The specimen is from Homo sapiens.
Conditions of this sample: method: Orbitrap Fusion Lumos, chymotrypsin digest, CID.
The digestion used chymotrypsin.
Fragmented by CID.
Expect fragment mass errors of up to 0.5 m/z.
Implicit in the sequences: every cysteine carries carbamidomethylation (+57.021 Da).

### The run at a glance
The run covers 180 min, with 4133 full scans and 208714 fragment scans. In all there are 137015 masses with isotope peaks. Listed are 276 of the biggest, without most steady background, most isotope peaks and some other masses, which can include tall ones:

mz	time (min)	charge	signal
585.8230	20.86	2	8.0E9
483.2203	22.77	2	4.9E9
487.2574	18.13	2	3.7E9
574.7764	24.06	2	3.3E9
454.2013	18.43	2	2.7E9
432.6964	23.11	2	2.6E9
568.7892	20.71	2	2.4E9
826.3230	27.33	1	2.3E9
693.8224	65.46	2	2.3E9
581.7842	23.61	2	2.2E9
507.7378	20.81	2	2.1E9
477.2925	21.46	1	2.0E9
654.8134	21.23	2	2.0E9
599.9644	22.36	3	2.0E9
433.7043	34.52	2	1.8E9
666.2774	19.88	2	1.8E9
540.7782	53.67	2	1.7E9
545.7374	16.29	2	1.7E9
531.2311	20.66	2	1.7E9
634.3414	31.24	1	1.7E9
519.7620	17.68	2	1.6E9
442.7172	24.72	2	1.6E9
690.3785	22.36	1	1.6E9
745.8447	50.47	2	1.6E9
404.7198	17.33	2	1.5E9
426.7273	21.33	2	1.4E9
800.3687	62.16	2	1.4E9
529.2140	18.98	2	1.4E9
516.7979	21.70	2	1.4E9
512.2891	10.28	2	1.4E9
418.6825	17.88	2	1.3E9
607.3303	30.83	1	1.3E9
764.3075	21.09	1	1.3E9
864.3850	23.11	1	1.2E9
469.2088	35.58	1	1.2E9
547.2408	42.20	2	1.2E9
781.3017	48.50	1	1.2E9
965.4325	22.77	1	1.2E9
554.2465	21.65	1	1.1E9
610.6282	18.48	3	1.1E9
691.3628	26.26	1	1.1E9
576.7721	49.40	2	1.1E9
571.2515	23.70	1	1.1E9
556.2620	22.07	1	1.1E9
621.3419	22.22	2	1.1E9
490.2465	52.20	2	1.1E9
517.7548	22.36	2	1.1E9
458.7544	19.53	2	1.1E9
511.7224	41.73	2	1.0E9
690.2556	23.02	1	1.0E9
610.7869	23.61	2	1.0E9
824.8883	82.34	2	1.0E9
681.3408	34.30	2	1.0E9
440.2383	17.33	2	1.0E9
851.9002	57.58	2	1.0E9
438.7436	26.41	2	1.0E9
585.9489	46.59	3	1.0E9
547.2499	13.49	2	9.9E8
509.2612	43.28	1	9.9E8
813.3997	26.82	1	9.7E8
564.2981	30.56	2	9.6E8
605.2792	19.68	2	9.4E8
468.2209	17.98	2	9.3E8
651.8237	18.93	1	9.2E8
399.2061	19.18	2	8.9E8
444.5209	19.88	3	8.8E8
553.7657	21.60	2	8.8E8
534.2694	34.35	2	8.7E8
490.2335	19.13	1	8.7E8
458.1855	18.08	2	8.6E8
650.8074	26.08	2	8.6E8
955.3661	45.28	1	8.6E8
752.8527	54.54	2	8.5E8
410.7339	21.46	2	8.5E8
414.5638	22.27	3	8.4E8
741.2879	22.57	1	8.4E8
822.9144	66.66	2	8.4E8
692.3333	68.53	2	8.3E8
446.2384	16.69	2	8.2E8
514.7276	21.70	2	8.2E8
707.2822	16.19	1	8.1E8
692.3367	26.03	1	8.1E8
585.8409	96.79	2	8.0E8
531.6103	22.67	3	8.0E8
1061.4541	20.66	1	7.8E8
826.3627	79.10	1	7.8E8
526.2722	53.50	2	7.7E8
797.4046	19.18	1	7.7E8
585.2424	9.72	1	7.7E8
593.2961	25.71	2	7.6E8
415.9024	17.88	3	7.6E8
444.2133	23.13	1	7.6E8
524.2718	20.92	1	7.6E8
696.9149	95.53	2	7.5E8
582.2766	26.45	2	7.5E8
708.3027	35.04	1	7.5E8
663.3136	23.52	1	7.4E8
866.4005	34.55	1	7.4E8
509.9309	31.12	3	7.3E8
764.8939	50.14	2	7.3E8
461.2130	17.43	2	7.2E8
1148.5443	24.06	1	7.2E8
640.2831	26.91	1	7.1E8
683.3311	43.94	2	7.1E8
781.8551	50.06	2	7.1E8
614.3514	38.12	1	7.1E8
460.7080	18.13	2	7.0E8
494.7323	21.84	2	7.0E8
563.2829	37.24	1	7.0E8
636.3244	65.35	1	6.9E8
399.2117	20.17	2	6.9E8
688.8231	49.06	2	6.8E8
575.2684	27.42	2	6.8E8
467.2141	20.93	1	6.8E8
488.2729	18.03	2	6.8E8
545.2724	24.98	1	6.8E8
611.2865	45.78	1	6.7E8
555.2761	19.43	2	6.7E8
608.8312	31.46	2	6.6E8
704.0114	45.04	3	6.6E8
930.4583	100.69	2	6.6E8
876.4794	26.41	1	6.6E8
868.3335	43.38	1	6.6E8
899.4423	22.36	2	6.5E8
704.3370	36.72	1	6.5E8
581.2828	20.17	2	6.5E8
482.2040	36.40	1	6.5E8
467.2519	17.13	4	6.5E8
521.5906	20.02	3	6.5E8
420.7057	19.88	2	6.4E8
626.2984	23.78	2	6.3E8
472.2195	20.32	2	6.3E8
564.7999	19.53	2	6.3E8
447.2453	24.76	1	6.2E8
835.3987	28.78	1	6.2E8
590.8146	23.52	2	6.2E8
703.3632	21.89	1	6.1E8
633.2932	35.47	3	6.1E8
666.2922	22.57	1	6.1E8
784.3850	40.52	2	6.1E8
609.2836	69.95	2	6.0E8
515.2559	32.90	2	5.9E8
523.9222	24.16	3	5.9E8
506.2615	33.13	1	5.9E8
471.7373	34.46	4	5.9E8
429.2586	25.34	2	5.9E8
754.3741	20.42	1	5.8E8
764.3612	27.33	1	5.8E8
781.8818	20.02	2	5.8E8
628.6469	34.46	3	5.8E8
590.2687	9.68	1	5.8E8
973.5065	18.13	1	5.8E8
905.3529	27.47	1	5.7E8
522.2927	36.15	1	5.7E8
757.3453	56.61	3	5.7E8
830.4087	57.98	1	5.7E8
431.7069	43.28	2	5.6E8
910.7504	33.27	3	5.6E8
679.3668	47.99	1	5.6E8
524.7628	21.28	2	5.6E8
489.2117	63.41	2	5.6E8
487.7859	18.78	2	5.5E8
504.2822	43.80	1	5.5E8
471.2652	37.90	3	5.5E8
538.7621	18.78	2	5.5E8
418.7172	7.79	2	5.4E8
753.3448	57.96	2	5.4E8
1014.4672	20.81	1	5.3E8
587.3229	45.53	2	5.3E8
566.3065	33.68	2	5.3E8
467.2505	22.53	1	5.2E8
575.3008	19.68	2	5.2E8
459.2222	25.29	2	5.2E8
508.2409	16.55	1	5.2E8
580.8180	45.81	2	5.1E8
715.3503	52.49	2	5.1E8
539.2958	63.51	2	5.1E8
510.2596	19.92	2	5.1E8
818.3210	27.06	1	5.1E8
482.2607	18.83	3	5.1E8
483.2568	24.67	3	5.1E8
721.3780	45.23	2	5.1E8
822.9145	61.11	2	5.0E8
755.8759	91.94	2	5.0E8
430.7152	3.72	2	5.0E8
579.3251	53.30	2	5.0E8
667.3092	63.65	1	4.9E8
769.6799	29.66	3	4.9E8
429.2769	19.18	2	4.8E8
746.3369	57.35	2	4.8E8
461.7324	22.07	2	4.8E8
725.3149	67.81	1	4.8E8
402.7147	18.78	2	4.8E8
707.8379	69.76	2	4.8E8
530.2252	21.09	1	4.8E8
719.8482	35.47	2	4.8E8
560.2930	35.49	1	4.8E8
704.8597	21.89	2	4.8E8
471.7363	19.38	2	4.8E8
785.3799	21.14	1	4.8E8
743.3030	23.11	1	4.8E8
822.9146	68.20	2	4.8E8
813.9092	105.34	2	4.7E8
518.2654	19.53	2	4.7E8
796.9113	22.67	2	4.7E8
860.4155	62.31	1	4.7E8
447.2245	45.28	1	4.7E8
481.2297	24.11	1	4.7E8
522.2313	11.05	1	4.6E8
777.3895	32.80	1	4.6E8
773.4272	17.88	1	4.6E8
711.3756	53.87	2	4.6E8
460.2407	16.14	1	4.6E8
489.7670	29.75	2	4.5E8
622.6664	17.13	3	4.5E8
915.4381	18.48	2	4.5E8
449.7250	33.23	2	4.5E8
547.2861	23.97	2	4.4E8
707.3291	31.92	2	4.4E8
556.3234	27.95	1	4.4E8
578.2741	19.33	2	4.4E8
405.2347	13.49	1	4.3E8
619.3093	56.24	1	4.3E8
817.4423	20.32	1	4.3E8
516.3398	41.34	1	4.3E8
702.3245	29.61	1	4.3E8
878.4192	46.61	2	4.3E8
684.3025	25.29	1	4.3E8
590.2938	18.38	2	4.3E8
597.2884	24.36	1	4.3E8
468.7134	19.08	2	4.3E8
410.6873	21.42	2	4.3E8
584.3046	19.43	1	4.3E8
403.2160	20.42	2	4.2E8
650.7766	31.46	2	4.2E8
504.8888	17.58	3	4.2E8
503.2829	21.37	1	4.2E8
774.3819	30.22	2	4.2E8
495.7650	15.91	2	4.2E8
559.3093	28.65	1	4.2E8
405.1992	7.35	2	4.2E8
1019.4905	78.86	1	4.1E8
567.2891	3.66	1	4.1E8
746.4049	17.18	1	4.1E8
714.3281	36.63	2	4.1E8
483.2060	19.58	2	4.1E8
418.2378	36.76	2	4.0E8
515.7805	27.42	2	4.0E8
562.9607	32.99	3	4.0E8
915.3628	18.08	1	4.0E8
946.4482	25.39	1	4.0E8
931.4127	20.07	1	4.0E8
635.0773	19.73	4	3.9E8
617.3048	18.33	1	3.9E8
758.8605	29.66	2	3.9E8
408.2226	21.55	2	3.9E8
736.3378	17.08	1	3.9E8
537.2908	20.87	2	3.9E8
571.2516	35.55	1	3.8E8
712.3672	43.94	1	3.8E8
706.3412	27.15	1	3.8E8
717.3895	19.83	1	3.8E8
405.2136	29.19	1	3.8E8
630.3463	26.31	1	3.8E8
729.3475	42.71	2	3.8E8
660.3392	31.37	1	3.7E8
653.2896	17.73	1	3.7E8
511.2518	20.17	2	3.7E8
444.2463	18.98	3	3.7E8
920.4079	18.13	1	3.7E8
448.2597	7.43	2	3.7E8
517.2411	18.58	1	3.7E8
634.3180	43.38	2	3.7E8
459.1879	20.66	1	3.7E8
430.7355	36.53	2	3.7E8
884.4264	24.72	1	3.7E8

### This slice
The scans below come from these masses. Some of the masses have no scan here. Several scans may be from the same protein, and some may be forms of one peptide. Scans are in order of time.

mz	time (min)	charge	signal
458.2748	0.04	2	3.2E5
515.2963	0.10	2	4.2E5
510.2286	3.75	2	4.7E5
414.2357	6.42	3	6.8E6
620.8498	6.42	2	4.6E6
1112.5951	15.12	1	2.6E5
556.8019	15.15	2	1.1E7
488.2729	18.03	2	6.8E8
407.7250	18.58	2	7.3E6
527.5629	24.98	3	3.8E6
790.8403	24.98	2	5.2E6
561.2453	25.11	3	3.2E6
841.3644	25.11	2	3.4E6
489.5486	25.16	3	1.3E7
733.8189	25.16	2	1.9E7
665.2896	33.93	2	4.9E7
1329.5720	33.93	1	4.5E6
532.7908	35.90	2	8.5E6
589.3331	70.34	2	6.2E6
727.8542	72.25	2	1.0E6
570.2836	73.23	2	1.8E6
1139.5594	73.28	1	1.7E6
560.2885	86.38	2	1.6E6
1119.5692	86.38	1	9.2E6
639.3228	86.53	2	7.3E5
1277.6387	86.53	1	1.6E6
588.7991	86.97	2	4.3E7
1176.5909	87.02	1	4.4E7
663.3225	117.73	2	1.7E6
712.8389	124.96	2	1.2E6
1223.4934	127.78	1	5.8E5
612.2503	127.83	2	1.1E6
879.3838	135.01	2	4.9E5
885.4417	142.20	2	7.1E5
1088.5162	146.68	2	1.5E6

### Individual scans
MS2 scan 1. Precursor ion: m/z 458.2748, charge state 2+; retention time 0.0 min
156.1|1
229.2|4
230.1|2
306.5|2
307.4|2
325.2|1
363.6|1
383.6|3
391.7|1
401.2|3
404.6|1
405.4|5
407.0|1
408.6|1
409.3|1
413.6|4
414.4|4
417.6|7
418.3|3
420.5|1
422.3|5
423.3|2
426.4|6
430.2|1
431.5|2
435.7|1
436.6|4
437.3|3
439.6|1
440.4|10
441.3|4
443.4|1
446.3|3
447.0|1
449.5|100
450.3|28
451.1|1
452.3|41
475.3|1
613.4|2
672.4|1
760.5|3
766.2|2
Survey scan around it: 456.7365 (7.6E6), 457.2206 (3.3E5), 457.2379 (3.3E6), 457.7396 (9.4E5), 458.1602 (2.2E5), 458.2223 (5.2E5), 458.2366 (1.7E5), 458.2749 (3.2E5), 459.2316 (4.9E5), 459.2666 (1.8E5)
Interpreted peaks: none
Top candidate: unknown

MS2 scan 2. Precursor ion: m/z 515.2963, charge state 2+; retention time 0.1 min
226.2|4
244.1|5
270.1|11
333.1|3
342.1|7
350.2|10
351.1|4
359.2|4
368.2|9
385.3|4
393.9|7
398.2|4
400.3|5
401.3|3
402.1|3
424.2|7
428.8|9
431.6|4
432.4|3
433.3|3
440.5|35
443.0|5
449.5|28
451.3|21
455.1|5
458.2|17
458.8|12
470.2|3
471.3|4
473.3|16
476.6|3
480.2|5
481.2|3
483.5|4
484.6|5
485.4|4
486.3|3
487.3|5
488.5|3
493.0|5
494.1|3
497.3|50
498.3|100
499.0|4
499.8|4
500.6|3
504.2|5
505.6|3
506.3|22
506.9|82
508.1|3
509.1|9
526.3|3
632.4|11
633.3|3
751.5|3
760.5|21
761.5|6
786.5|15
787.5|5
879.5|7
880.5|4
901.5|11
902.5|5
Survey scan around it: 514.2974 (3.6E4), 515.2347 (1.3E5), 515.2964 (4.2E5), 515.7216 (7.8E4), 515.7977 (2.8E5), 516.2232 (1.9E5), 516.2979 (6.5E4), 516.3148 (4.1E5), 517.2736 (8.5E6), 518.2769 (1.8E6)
Interpreted peaks: y2 +HN = 270.1; y3 +K = 398.2; y4 +K = 526.3; y6 +FL = 786.5; y7 +D = 901.5; y7^2 = 451.3; b2 +KD = 244.1; b5 +FLK = 632.4; b6 +K = 760.5; b7^2 +H = 449.5; b2-H2O = 226.2; b4-NH3 = 487.3; b7-H2O = 879.5; b7-H2O^2 = 440.5; p-H2O^2 = 506.3; b5+i = 633.3; b6+i = 761.5; y6+i = 787.5; y7+i = 902.5
Top candidate: KDFLKKHN, probability 99%

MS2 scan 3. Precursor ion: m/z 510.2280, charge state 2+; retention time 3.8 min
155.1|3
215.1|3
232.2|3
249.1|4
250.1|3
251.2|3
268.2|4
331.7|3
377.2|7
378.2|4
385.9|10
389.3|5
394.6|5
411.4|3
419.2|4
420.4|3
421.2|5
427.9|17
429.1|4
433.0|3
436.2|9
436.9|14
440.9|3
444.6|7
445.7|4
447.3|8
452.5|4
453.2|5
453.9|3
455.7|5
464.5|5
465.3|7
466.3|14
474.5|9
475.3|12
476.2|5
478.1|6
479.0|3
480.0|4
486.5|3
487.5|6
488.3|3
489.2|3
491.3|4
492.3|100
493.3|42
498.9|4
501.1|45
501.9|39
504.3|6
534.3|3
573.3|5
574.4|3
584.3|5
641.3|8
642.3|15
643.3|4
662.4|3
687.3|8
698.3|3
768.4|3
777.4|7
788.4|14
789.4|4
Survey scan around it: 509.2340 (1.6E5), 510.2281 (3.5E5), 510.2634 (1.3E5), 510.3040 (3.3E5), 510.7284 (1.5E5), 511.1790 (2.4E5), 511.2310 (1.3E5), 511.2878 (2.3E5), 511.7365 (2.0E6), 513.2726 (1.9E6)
Interpreted peaks: y3 +NRF = 436.2; y4 +H = 573.3; y5 +N = 687.3; y6 +T = 788.4; b2 +AC = 232.2; b4 +TN = 447.3; b5 +H = 584.3; b6 +N = 698.3; b7^2 +R = 427.9; y6-H2O^2 = 385.9; b4-H2O = 429.1; p-H2O^2 = 501.1; y6+i = 789.4
Top candidate: ACTNHNRF, probability 99%

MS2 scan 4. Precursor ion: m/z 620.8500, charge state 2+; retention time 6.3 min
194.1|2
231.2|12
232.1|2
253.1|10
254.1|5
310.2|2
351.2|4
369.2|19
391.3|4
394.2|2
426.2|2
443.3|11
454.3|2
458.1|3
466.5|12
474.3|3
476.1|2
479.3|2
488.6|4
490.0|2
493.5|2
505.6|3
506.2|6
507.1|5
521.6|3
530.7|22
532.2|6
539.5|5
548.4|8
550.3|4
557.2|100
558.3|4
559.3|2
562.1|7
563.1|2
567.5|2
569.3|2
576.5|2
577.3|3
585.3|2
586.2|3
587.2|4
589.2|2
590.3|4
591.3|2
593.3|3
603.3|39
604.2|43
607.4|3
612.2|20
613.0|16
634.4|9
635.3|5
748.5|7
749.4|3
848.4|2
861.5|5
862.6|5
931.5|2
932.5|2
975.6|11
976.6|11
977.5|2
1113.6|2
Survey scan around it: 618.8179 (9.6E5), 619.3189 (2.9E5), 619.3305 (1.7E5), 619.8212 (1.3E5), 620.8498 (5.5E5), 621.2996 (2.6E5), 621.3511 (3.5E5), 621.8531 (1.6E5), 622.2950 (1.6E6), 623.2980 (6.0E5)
Interpreted peaks: y2 +KY = 310.2; y5 +PAR = 634.4; y6 +N = 748.5; y7 +L = 861.5; y8 +N = 975.6; y9^2 +H = 557.2; b5 = 607.4; b8 +PAR = 931.5; b5-NH3 = 590.3; b8^2 or y3 = 466.5; p-H2O^2 = 612.2; y5+i = 635.3; y6+i = 749.4
Top candidate: KHNLNPARKY, probability 99%

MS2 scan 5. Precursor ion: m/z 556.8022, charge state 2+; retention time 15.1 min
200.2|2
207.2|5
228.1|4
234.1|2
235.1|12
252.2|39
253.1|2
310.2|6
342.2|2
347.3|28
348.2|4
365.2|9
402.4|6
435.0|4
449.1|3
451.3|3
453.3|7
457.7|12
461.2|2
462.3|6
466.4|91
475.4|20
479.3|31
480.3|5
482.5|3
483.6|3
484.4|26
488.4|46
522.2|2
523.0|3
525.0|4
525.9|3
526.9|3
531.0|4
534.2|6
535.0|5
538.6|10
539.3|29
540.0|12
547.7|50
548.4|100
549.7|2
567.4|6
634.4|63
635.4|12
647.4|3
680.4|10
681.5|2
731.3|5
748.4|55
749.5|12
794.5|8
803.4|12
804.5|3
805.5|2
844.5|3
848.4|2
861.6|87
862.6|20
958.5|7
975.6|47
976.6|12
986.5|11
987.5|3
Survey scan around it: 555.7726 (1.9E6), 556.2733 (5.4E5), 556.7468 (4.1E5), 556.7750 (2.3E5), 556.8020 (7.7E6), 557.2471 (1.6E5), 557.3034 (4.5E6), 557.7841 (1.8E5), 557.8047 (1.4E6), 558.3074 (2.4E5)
Against scan 4, this peptide measures about 128.10 Da lighter. Recurring here: that scan's y2, y5, y6, y7 and y8. Moved by the same mass: scan 4's b5 to 479.3 (b4 here), b8 to 803.4 (b7 here).
Interpreted peaks: y2 +KY = 310.2; y5 +PAR = 634.4; y6 +N = 748.4; y7 +L = 861.6; y8 +N = 975.6; y8^2 = 488.4; b2 +HN = 252.2; b3 +L = 365.2; b4 +N = 479.3; b6 +PA = 647.4; b7 +R = 803.4; y6-NH3 = 731.3; y7-NH3 = 844.5; y8-NH3 = 958.5; b2-H2O = 234.1; b2-NH3 = 235.1; b3-H2O = 347.3; b4-H2O = 461.2; b4-NH3 = 462.3; a4 = 451.3; y3 or b8^2 = 466.4; p-H2O^2 = 547.7; b4+i = 480.3; y5+i = 635.4; y6+i = 749.5; b7+i = 804.5; y7+i = 862.6; y8+i = 976.6
Top candidate: HNLNPARKY, probability 99%

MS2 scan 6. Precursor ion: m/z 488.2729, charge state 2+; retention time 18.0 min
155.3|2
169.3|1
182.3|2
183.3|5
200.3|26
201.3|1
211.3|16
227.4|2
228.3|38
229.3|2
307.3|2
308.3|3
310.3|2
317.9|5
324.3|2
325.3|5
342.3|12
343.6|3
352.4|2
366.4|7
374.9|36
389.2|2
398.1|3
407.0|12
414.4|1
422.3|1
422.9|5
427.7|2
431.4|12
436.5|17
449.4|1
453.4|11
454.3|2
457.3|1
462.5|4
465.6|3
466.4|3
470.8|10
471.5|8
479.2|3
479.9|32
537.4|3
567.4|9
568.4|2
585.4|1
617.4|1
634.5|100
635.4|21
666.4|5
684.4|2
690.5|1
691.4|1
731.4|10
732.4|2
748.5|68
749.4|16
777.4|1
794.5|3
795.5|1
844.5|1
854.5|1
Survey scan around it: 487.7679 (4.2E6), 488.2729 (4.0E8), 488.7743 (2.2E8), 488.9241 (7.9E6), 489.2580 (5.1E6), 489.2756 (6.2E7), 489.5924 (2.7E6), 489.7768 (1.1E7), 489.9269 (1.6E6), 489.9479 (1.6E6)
Compared with scan 5, this peptide measures about 137.06 Da lighter. Shared peaks include that scan's y2, y5 and y6. Shifted by that mass: scan 5's b3 to 228.3 (b2 here), b4 to 342.3 (b3 here), b7 to 666.4 (b6 here).
Interpreted peaks: y1 +Y = 182.3; y2 +K = 310.3; y3 +R = 466.4; y4 +A = 537.4; y5 +P = 634.5; y5^2 = 317.9; y6 +N = 748.5; y6^2 = 374.9; y7^2 +L = 431.4; b2 +NL = 228.3; b3 +N = 342.3; b6 +PAR = 666.4; b7 +K = 794.5; y6-NH3 = 731.4; b2-NH3 = 211.3; b3-H2O = 324.3; b3-NH3 = 325.3; a2 = 200.3; y5+i = 635.4; y6-NH3+i = 732.4; y6+i = 749.4; b7+i = 795.5
Top candidate: NLNPARKY, probability 99%

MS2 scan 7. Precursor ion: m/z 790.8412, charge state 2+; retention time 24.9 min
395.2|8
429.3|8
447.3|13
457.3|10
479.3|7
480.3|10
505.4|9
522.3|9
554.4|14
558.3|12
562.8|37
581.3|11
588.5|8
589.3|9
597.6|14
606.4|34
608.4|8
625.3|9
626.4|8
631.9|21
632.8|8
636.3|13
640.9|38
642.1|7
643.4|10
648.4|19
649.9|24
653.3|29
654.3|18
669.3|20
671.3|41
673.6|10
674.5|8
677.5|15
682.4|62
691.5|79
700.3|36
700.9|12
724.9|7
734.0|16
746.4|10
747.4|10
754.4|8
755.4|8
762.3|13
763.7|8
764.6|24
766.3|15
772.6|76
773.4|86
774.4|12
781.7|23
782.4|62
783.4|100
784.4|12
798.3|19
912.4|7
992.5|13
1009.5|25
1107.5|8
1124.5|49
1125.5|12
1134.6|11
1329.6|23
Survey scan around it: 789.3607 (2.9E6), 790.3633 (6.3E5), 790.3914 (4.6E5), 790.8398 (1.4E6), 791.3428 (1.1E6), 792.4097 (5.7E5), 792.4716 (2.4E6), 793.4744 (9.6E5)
Interpreted peaks: y4 = 457.3; y7 +PED = 798.3; y8 +N = 912.4; y10^2 +RF = 608.4; y11 +N = 1329.6; y12^2 +H = 734.0; b4 = 522.3; b5 +F = 669.3; b6 +N = 783.4; b8 +PE = 1009.5; b9 +D = 1124.5; b9^2 = 562.8; b10^2 +S = 606.4; b12^2 +ST = 700.3; y12-H2O^2 = 724.9; b6-NH3 = 766.3; b8-NH3 = 992.5; b9-NH3 = 1107.5; a6 = 755.4; b8^2 or b4-NH3 = 505.4; b6+i = 784.4; b9+i = 1125.5
Top candidate: NHNRFNPEDSSTY, probability 99%

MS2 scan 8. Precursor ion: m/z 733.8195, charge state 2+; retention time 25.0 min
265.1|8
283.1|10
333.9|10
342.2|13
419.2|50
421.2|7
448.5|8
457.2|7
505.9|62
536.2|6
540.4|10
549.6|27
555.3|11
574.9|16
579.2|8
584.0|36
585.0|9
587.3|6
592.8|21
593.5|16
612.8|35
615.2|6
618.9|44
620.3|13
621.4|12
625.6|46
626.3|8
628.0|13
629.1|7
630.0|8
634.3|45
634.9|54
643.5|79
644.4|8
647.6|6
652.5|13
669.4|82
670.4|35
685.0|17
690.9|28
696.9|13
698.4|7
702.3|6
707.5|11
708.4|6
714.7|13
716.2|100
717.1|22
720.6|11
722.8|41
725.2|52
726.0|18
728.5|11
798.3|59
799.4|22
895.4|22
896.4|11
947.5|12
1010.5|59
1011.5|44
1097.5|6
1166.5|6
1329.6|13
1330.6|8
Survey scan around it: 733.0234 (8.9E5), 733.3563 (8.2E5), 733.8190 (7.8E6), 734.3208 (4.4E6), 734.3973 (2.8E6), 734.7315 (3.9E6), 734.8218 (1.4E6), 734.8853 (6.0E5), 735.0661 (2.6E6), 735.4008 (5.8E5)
Against scan 7, this peptide measures about 114.04 Da lighter. Shared peaks include that scan's y4, y7 and y11. Moved by the same mass, divided by the ion's charge: that scan's b5 to 555.3 (b4 here), b6 to 669.4 (b5 here), b8 to 895.4 (b7 here), b9 to 1010.5 (b8 here), b9^2 to 505.9 (b8^2 here).
Interpreted peaks: y2 +TY = 283.1; y4 +SS = 457.2; y7 +PED = 798.3; y11 = 1329.6; b4 = 555.3; b5 +N = 669.4; b7 +PE = 895.4; b8 +D = 1010.5; b8^2 = 505.9; b9 +S = 1097.5; b9^2 = 549.6; b10^2 +S = 592.8; b11^2 +T = 643.5; y2-H2O = 265.1; b5-NH3 = 652.5; b10-H2O = 1166.5; p-H2O^2 = 725.2; b5+i = 670.4; y7+i = 799.4; b7+i = 896.4; b8+i = 1011.5; y11+i = 1330.6
Top candidate: HNRFNPEDSSTY, probability 99%

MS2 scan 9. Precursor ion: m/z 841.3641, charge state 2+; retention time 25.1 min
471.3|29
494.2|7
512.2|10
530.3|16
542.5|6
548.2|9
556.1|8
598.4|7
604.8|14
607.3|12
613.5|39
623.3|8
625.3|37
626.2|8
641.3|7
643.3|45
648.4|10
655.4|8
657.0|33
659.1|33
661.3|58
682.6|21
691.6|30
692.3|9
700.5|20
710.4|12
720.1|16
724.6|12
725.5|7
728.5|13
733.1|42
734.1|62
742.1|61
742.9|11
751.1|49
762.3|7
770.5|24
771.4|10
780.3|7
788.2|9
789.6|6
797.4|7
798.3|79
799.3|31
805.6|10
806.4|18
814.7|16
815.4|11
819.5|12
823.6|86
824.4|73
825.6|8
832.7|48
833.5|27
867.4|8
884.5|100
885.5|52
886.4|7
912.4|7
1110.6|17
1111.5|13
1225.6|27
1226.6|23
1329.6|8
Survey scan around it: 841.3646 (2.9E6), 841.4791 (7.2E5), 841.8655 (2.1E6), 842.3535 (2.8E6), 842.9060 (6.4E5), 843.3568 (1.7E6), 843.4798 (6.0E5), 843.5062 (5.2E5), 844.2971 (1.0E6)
Against scan 7, the neutral mass is about 101.05 Da heavier. Recurring here: that scan's y7, y8, y11 and y12^2. Moved by the same mass: scan 7's b4 to 623.3 (b5 here), b5 to 770.5 (b6 here), b6 to 884.5 (b7 here), b8 to 1110.6 (b9 here), b9 to 1225.6 (b10 here).
Interpreted peaks: y7 = 798.3; y8 +N = 912.4; y11 +NRF = 1329.6; y12^2 +H = 734.1; b5 = 623.3; b6 +F = 770.5; b7 +N = 884.5; b9 +PE = 1110.6; b9^2 = 556.1; b10 +D = 1225.6; b10^2 = 613.5; b11^2 +S = 657.0; b12^2 +S = 700.5; b13^2 +T = 751.1; y7-H2O = 780.3; b7-NH3 = 867.4; p-H2O^2 = 832.7; b6+i = 771.4; y7+i = 799.3; b7+i = 885.5; b9+i = 1111.5; b10+i = 1226.6
Top candidate: TNHNRFNPEDSSTY, probability 99%

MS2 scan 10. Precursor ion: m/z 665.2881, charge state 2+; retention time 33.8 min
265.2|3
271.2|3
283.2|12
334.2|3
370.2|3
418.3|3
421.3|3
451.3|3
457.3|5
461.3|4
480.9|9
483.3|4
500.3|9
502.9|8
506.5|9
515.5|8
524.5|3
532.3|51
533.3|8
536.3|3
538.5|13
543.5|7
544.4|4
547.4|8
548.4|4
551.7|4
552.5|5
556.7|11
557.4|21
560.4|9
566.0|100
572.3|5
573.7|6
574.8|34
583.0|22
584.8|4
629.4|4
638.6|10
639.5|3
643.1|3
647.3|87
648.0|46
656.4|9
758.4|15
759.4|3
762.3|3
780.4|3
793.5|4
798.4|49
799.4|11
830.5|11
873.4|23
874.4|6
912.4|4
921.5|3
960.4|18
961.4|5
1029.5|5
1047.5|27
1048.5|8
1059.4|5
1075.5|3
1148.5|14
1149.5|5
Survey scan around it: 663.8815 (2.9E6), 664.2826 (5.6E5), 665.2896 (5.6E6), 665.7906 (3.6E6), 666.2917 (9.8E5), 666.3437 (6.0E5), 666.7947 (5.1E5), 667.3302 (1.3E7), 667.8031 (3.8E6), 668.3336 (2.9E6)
Compared with scan 8, this peptide measures about 137.06 Da lighter. The peaks in common include that scan's y2, y4 and y7. Moved by the same mass: scan 8's b4 to 418.3 (b3 here), b5 to 532.3 (b4 here), b7 to 758.4 (b6 here), b8 to 873.4 (b7 here), b9 to 960.4 (b8 here).
Interpreted peaks: y2 +TY = 283.2; y3 +S = 370.2; y4 +S = 457.3; y5 +D = 572.3; y7 +PE = 798.4; y8 +N = 912.4; y9 +F = 1059.4; b2 +NR = 271.2; b3 +F = 418.3; b4 +N = 532.3; b5 +P = 629.4; b6 +E = 758.4; b7 +D = 873.4; b8 +S = 960.4; b8^2 = 480.9; b9 +S = 1047.5; b10 +T = 1148.5; b10^2 = 574.8; y2-H2O = 265.2; y7-H2O = 780.4; b9-H2O = 1029.5; p-H2O^2 = 656.4; b4+i = 533.3; b6+i = 759.4; y7+i = 799.4; b7+i = 874.4; b8+i = 961.4; b9+i = 1048.5; b10+i = 1149.5
Top candidate: NRFNPEDSSTY, probability 99%

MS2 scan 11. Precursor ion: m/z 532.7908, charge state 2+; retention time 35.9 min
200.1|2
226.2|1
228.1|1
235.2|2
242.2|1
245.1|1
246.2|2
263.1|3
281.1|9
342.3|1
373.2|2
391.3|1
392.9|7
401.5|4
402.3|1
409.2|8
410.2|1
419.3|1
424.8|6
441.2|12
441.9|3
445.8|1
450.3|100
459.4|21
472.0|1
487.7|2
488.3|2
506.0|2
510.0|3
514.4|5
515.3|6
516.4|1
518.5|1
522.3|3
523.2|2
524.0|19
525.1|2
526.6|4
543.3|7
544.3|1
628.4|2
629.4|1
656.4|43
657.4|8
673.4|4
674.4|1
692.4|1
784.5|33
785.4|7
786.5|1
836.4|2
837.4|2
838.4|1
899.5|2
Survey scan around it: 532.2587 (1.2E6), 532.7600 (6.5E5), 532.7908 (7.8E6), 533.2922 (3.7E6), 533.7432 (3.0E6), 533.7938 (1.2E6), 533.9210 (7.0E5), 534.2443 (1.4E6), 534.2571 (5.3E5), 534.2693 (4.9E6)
Interpreted peaks: y2 +DF = 281.1; y3 +K = 409.2; y4 +L = 522.3; y7^2 +RGL = 424.8; b3 +SER = 373.2; b5 +GL = 543.3; b6 +L = 656.4; b7 +K = 784.5; b8^2 +D = 450.3; y2-H2O = 263.1; b8-H2O^2 = 441.2; a5 = 515.3; a6 = 628.4; p-H2O^2 = 524.0; y3+i = 410.2; y4+i = 523.2; b5+i = 544.3; b6+i = 657.4; b7+i = 785.4
Top candidate: SERGLLKDF, probability 99%

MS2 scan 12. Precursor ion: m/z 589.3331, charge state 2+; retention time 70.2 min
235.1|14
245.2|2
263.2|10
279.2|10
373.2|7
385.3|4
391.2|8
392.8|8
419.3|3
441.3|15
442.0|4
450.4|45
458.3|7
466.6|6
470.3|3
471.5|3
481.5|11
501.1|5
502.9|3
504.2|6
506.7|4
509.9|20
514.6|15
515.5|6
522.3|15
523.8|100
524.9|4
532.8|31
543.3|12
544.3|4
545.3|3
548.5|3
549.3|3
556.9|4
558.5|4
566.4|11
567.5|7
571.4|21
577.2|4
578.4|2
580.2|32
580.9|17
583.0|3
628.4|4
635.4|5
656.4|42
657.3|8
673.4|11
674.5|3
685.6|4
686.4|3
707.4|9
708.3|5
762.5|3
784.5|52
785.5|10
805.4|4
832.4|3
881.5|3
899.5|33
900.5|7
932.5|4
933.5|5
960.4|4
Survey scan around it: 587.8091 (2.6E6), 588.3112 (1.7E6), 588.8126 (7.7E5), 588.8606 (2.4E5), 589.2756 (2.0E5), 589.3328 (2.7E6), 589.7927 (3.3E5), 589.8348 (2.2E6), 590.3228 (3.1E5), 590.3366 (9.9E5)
Compared with scan 11, this peptide measures about 113.08 Da heavier. The peaks in common include scan 11's b3, b5, b6, b7 and b8^2. Moved by the same mass, divided by the ion's charge: scan 11's y3 to 522.3 (y4 here), y4 to 635.4 (y5 here), y7^2 to 481.5 (y8^2 here).
Interpreted peaks: y2 +FL = 279.2; y4 +KD = 522.3; y5 +L = 635.4; y7 +GL = 805.4; y8^2 +R = 481.5; b3 +SER = 373.2; b5 +GL = 543.3; b6 +L = 656.4; b7 +K = 784.5; b8 +D = 899.5; b8^2 = 450.4; b9^2 +F = 523.8; b8-H2O = 881.5; a6 = 628.4; p-H2O^2 = 580.2; b5+i = 544.3; b6+i = 657.3; b7+i = 785.5; b8+i = 900.5
Top candidate: SERGLLKDFL, probability 99%

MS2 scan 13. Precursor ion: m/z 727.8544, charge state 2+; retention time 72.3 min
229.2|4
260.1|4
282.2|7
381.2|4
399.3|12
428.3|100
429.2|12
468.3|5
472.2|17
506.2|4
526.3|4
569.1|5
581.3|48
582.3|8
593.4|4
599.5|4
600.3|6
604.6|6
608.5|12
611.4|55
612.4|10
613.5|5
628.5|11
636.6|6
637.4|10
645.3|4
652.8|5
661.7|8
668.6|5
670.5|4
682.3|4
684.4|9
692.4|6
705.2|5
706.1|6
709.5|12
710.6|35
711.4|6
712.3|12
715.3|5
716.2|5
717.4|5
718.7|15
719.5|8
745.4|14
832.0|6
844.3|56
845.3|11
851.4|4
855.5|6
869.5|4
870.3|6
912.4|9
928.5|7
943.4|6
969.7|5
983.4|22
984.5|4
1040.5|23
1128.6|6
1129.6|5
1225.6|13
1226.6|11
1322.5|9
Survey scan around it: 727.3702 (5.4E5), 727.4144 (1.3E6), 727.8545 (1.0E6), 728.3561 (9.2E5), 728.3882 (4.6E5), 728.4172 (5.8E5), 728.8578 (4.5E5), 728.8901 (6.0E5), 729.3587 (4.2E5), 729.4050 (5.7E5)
Interpreted peaks: y4 = 472.2; y5 +Q = 600.3; y7 +DE = 844.3; y8 +V = 943.4; b4 = 399.3; b6 +LV = 611.4; b8 +DE = 855.5; b9 +Q = 983.4; b12 +PLE = 1322.5; y6-NH3 = 712.3; b4-H2O = 381.2; b6-H2O = 593.4; p-H2O^2 = 718.7; b6+i = 612.4; y7+i = 845.3; b9+i = 984.5
Top candidate: EAPTLVDEQPLEN, probability 99%

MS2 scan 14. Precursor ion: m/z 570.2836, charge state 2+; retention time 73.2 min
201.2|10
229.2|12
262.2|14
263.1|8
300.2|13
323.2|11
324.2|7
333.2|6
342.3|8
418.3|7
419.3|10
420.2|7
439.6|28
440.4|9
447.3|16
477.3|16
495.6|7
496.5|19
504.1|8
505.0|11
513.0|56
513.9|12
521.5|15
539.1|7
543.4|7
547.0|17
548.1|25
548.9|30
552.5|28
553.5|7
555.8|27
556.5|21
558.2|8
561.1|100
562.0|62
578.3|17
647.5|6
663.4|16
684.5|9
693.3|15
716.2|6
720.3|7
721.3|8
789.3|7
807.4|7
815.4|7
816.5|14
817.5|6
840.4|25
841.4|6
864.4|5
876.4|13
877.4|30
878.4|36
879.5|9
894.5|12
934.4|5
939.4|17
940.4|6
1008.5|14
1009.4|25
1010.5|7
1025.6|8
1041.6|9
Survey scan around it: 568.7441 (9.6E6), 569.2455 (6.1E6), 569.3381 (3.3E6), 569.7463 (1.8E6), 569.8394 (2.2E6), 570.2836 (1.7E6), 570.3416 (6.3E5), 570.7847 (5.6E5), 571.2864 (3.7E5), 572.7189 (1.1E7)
Interpreted peaks: y3 +SNL = 333.2; y4 +S = 420.2; y5 +G = 477.3; y6 +T = 578.3; y7 +D = 693.3; y8 +F = 840.4; y9 +V = 939.4; b2 +TV = 201.2; b3 +V = 300.2; b4 +F = 447.3; b6 +DT = 663.4; b7 +G = 720.3; b8 +S = 807.4; b9 +S = 894.5; b10 +N = 1008.5; y2-NH3 = 229.2; b8-H2O = 789.3; b9-H2O = 876.4; a4 = 419.3; p-H2O^2 = 561.1; y8+i = 841.4; y9+i = 940.4
Top candidate: TVVFDTGSSNL, probability 99%

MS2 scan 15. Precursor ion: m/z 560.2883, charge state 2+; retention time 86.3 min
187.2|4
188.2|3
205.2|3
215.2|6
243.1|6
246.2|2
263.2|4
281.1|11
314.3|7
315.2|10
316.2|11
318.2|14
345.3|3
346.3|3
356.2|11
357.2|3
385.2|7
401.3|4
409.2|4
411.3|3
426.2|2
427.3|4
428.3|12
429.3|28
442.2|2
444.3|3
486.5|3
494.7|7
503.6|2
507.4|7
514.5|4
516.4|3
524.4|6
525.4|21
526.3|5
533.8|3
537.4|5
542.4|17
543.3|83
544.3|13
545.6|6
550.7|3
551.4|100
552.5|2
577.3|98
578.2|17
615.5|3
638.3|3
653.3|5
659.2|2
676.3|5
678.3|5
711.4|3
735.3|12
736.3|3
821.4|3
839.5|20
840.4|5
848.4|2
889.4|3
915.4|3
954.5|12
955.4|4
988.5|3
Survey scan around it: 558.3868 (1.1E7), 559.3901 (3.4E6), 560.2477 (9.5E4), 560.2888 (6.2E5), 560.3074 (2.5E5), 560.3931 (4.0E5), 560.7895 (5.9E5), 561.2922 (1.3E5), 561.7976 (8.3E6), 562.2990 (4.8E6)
Interpreted peaks: y2 +DF = 281.1; y3 +Q = 409.2; y5 +PA = 577.3; y6 +T = 678.3; y7 +G = 735.3; y8 +I = 848.4; b2 +TI = 215.2; b4 +GI = 385.2; b5 +G = 442.2; b6 +T = 543.3; b8 +PA = 711.4; b9 +Q = 839.5; b10 +D = 954.5; y2-H2O = 263.2; b6-H2O = 525.4; b9-H2O = 821.4; a2 = 187.2; p-H2O^2 = 551.4; b6-H2O+i = 526.3; b6+i = 544.3; y5+i = 578.2; y7+i = 736.3; b9+i = 840.4; b10+i = 955.4
Top candidate: TIGIGTPAQDF, probability 99%

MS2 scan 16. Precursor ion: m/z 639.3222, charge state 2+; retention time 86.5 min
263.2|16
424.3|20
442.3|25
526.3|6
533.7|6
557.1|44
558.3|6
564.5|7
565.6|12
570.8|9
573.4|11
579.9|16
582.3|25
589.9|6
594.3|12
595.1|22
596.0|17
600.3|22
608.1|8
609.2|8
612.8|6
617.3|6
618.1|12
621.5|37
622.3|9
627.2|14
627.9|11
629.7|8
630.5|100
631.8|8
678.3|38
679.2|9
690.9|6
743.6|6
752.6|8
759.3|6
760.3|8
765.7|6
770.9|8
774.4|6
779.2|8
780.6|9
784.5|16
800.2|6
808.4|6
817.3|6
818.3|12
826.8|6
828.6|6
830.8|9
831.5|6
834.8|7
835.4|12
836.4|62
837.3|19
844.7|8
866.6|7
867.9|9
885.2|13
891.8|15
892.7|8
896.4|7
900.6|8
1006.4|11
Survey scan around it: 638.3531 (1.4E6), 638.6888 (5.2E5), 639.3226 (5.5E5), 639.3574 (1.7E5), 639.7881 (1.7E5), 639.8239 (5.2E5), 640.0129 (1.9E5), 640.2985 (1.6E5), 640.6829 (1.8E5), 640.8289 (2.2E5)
Compared with scan 15, this peptide measures about 158.07 Da heavier. Moved by the same mass: scan 15's b5 to 600.3 (b7 here), y6 to 836.4 (y8 here), y8 to 1006.4 (y10 here).
Interpreted peaks: y6 = 678.3; y8 +GT = 836.4; y10 +GI = 1006.4; b5 = 442.3; b7 +GT = 600.3; b10 +PAQ = 896.4; y8-H2O = 818.3; b5-H2O = 424.3; b7-H2O = 582.3; p-H2O^2 = 630.5; y6+i = 679.2; y8+i = 837.3
Top candidate: GTIGIGTPAQDFT, probability 90%

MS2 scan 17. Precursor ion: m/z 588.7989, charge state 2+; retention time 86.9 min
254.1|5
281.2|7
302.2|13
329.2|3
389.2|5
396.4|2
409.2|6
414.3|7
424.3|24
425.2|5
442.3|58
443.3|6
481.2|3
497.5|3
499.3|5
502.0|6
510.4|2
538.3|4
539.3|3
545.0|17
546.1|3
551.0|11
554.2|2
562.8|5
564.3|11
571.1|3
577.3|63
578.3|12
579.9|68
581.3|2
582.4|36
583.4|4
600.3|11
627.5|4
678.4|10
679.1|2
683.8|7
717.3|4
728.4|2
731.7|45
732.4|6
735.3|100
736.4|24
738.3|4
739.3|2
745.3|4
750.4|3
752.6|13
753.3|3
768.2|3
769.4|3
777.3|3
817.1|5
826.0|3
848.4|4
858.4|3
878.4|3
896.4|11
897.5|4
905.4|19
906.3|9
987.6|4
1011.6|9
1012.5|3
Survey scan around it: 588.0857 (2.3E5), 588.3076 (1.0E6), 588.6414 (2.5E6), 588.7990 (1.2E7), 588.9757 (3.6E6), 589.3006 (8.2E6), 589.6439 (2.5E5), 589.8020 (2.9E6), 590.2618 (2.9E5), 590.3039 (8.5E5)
Compared with scan 15, this peptide measures about 57.02 Da heavier. Recurring here: scan 15's y2, y3, y5, y6, y7 and y8. Shifted by that mass: scan 15's b4 to 442.3 (b5 here), b5 to 499.3 (b6 here), b6 to 600.3 (b7 here), b9 to 896.4 (b10 here), b10 to 1011.6 (b11 here).
Interpreted peaks: y2 +DF = 281.2; y3 +Q = 409.2; y5 +PA = 577.3; y6 +T = 678.4; y7 +G = 735.3; y8 +I = 848.4; y9 +G = 905.4; b4 = 329.2; b5 +I = 442.3; b6 +G = 499.3; b7 +T = 600.3; b10 +PAQ = 896.4; b11 +D = 1011.6; y7-H2O = 717.3; b3-H2O = 254.1; b5-H2O = 424.3; b6-H2O = 481.2; b7-H2O = 582.4; b9-H2O = 750.4; b10-H2O = 878.4; a5 = 414.3; p-H2O^2 = 579.9; b5-H2O+i = 425.2; b5+i = 443.3; y5+i = 578.3; b7-H2O+i = 583.4; y7+i = 736.4; b10+i = 897.5; y9+i = 906.3; b11+i = 1012.5
Top candidate: GTIGIGTPAQDF, probability 99%

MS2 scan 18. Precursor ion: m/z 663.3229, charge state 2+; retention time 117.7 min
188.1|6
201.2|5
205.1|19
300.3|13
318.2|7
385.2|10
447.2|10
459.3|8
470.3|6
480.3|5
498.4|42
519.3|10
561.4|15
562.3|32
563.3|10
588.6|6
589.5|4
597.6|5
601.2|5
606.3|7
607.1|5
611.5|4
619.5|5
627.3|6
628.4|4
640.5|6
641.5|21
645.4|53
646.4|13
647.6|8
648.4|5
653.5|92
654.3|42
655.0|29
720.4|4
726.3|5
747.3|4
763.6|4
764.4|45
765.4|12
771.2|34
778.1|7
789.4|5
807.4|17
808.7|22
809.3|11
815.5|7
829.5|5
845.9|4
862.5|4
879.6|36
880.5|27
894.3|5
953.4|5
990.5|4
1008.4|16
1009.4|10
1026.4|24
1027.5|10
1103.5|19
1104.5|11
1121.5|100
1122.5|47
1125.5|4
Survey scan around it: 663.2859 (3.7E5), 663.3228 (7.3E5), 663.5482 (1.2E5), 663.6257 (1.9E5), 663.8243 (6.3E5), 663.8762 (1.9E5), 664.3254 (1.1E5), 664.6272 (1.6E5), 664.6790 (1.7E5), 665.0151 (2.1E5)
Compared with scan 14, this peptide measures about 186.08 Da heavier. Shared peaks include that scan's b2, b3, b4, b7, b8, b9 and b10. Shifted by that mass: scan 14's y3 to 519.3 (y4 here), y4 to 606.3 (y5 here), y6 to 764.4 (y7 here), y7 to 879.6 (y8 here), y8 to 1026.4 (y9 here).
Interpreted peaks: y1 +W = 205.1; y2 +L = 318.2; y4 +SN = 519.3; y5 +S = 606.3; y7 +TG = 764.4; y8 +D = 879.6; y9 +F = 1026.4; y10 +V = 1125.5; b2 +TV = 201.2; b3 +V = 300.3; b4 +F = 447.2; b5 +D = 562.3; b7 +TG = 720.4; b8 +S = 807.4; b9 +S = 894.3; b10 +N = 1008.4; b11 +L = 1121.5; y1-NH3 = 188.1; y7-NH3 = 747.3; b8-H2O = 789.4; b10-H2O = 990.5; b11-H2O = 1103.5; b5+i = 563.3; y7+i = 765.4; y9+i = 1027.5; b11+i = 1122.5
Top candidate: TVVFDTGSSNLW, probability 99%

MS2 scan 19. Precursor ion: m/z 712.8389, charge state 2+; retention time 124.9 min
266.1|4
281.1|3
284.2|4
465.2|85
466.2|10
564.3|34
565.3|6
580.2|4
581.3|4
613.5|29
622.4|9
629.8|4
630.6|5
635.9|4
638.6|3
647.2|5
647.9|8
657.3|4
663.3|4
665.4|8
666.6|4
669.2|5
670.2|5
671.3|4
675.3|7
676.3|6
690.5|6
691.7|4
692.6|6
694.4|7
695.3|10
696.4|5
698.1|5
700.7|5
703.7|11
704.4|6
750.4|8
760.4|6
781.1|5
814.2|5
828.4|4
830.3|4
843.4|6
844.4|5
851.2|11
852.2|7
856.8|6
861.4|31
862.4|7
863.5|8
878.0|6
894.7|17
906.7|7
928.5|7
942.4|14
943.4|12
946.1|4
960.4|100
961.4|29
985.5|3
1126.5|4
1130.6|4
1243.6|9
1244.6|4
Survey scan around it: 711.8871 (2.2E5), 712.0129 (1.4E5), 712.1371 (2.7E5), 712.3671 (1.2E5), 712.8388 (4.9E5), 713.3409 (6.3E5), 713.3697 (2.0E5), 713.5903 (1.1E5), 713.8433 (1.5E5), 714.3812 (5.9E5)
Interpreted peaks: y2 +VY = 281.1; y4 +PS = 465.2; y5 +V = 564.3; y6 +W = 750.4; y7 +L = 863.5; b7 = 675.3; b8 +W = 861.4; b9 +V = 960.4; b12 +PSV = 1243.6; b7-H2O = 657.3; b8-H2O = 843.4; b9-H2O = 942.4; b11-H2O = 1126.5; p-H2O^2 = 703.7; y4+i = 466.2; y5+i = 565.3; b8+i = 862.4; b9+i = 961.4; b12+i = 1244.6
Top candidate: DTGSSNLWVPSVY, probability 99%

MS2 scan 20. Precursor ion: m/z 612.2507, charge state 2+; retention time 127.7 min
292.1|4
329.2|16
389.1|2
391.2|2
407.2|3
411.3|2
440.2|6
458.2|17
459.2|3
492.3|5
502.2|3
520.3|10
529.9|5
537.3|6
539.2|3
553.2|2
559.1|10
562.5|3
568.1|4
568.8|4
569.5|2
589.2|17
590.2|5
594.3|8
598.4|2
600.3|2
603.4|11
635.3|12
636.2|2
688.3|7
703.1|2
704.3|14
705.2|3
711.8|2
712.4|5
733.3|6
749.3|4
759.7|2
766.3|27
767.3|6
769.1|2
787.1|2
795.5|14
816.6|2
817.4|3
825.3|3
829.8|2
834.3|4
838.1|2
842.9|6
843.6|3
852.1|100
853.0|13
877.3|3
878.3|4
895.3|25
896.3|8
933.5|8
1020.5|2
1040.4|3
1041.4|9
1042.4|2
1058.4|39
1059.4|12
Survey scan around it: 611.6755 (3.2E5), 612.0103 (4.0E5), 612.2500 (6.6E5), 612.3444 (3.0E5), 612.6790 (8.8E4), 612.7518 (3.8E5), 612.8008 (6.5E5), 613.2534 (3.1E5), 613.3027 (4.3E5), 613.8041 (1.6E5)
Interpreted peaks: y2 +YF = 329.2; y3 +E = 458.2; y4 +M = 589.2; y5 +D = 704.3; y6 +L = 817.4; b3 +ENY = 407.2; b4 +L = 520.3; b5 +D = 635.3; b6 +M = 766.3; b7 +E = 895.3; b8 +Y = 1058.4; y3-H2O = 440.2; b3-H2O = 389.1; b4-H2O = 502.2; b6-NH3 = 749.3; b7-H2O = 877.3; b7-NH3 = 878.3; b8-H2O = 1040.4; b8-NH3 = 1041.4; p-H2O^2 = 603.4; y3+i = 459.2; y4+i = 590.2; b5+i = 636.2; y5+i = 705.2; b6+i = 767.3; b7+i = 896.3; b8-NH3+i = 1042.4; b8+i = 1059.4
Top candidate: ENYLDMEYF, probability 99%

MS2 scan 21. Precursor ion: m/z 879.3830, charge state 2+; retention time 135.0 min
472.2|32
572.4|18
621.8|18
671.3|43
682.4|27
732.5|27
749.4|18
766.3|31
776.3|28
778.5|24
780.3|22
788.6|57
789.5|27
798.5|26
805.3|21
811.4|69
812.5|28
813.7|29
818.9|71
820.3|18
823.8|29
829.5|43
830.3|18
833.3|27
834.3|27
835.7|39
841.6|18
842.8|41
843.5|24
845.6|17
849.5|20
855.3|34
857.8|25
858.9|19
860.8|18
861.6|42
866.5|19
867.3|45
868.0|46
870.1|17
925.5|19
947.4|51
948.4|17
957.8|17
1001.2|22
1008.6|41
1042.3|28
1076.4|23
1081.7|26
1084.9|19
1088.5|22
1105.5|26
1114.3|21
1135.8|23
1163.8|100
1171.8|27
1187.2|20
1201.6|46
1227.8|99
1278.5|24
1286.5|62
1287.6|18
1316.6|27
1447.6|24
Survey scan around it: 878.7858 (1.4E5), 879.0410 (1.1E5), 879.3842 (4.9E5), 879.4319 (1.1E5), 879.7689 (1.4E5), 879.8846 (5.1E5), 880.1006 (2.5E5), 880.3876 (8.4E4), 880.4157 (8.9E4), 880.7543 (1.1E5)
Interpreted peaks: y6 = 833.3; y7 +N = 947.4; y8 +E = 1076.4; y10 +PL = 1286.5; b4 = 472.2; b6 +PL = 682.4; b7 +E = 811.4; b8 +N = 925.5; b9 +Y = 1088.5; b10 +L = 1201.6; b11 +D = 1316.6; b12 +M = 1447.6; b7+i = 812.5; y7+i = 948.4; y10+i = 1287.6
Top candidate: VDEQPLENYLDMEY, probability 99%

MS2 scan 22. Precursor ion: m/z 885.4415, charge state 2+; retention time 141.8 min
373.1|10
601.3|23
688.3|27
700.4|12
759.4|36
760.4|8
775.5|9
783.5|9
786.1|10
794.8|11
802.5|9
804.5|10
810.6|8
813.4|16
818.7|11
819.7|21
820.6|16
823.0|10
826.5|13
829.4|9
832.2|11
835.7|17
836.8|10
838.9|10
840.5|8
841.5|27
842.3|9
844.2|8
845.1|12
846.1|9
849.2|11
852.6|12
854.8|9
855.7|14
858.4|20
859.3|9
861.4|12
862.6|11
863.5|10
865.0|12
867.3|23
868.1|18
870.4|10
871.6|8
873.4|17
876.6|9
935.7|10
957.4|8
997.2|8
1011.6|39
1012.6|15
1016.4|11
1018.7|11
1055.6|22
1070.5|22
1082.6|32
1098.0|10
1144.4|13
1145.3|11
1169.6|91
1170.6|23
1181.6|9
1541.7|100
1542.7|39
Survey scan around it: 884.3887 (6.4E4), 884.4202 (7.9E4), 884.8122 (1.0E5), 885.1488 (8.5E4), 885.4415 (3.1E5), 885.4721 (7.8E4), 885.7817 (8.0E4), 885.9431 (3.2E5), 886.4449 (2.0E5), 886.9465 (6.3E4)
Interpreted peaks: y5 = 601.3; y6 +V = 700.4; y7 +L = 813.4; y9 +PT = 1011.6; y10 +A = 1082.6; b3 +FPQ = 373.1; b5 +WE = 688.3; b6 +A = 759.4; b8 +PT = 957.4; b9 +L = 1070.5; b10 +V = 1169.6; b13 +DEQ = 1541.7; p-H2O^2 = 876.6; b6+i = 760.4; y9+i = 1012.6; b10+i = 1170.6; b13+i = 1542.7
Top candidate: FPQWEAPTLVDEQPL, probability 98%

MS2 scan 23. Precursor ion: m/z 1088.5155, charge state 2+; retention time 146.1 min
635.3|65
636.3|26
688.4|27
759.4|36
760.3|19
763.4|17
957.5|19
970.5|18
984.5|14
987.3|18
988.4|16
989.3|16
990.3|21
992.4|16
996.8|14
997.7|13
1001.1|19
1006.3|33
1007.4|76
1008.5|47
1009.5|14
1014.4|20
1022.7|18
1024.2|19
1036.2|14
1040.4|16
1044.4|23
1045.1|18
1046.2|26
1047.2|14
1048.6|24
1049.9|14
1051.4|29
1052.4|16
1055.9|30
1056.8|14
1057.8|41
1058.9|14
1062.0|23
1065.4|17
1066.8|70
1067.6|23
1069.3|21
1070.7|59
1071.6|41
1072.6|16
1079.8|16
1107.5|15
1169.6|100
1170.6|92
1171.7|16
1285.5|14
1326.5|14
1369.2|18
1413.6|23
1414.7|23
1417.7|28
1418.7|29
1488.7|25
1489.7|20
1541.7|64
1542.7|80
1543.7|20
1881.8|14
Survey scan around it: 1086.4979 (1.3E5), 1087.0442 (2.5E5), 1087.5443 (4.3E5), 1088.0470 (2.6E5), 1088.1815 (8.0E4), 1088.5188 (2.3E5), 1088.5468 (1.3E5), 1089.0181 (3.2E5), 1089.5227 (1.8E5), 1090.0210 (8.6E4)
Relative to scan 22, this peptide measures about 406.15 Da heavier. Shared peaks include that scan's b5, b6, b8, b9, b10 and b13. Moved by the same mass: that scan's y5 to 1007.4 (y8 here), y9 to 1417.7 (y12 here), y10 to 1488.7 (y13 here).
Interpreted peaks: y5 = 635.3; y6 +Q = 763.4; y8 +DE = 1007.4; y12 = 1417.7; y13 +A = 1488.7; b5 = 688.4; b6 +A = 759.4; b8 +PT = 957.5; b9 +L = 1070.7; b10 +V = 1169.6; b12 +DE = 1413.6; b13 +Q = 1541.7; p-H2O^2 = 1079.8; y5+i = 636.3; b6+i = 760.3; y8+i = 1008.5; b9+i = 1071.6; b10+i = 1170.6; b12+i = 1414.7; y12+i = 1418.7; y13+i = 1489.7
Top candidate: FPQWEAPTLVDEQPLENY, probability 90%

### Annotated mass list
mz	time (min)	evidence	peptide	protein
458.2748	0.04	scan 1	unknown	-
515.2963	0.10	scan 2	KDFLKKHN	PGA4 (or a close relative)
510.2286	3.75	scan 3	ACTNHNRF	PGA4 (or a close relative)
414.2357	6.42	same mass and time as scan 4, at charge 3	KHNLNPARKY	PGA4 (or a close relative)
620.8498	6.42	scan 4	KHNLNPARKY	PGA4 (or a close relative)
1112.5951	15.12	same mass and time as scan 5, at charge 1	HNLNPARKY	PGA4 (or a close relative)
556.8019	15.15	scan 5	HNLNPARKY	PGA4 (or a close relative)
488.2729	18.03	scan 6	NLNPARKY	PGA4 (or a close relative)
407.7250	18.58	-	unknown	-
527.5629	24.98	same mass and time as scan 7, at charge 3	NHNRFNPEDSSTY	PGA4 (or a close relative)
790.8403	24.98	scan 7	NHNRFNPEDSSTY	PGA4 (or a close relative)
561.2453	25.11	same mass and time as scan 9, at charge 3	TNHNRFNPEDSSTY	PGA4 (or a close relative)
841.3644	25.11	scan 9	TNHNRFNPEDSSTY	PGA4 (or a close relative)
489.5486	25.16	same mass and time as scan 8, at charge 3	HNRFNPEDSSTY	PGA4 (or a close relative)
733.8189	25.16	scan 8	HNRFNPEDSSTY	PGA4 (or a close relative)
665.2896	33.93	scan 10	NRFNPEDSSTY	PGA4 (or a close relative)
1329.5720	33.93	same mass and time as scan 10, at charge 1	NRFNPEDSSTY	PGA4 (or a close relative)
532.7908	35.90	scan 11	SERGLLKDF	PGA4 (or a close relative)
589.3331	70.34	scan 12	SERGLLKDFL	PGA4 (or a close relative)
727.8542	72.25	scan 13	EAPTLVDEQPLEN	PGA4 (or a close relative)
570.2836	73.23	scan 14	TVVFDTGSSNL	PGA4 (or a close relative)
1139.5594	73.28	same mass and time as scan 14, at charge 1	TVVFDTGSSNL	PGA4 (or a close relative)
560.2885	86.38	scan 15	TIGIGTPAQDF	PGA4 (or a close relative)
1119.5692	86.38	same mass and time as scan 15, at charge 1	TIGIGTPAQDF	PGA4 (or a close relative)
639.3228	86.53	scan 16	GTIGIGTPAQDFT	PGA4 (or a close relative)
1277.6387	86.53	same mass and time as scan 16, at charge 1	GTIGIGTPAQDFT	PGA4 (or a close relative)
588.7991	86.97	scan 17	GTIGIGTPAQDF	PGA4 (or a close relative)
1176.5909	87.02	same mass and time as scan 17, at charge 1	GTIGIGTPAQDF	PGA4 (or a close relative)
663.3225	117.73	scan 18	TVVFDTGSSNLW	PGA4 (or a close relative)
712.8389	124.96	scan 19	DTGSSNLWVPSVY	PGA4 (or a close relative)
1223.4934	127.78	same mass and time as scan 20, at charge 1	ENYLDMEYF	PGA4 (or a close relative)
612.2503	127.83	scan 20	ENYLDMEYF	PGA4 (or a close relative)
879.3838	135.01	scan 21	VDEQPLENYLDMEY	PGA4 (or a close relative)
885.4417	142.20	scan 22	FPQWEAPTLVDEQPL	PGA4 (or a close relative)
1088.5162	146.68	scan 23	FPQWEAPTLVDEQPLENY	PGA4 (or a close relative)

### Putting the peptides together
- Scans 2, 3, 4, 5, 6, 7, 8, 9, 10, 11, 12, 13, 14, 15, 16, 17, 18, 19, 20, 21, 22 and 23: 22 peptides of Pepsin A-4 (PGA4, P0DJD7). These scans cover residues 33-106 and 111-126 of its 388 residues. Each could also come from a close relative.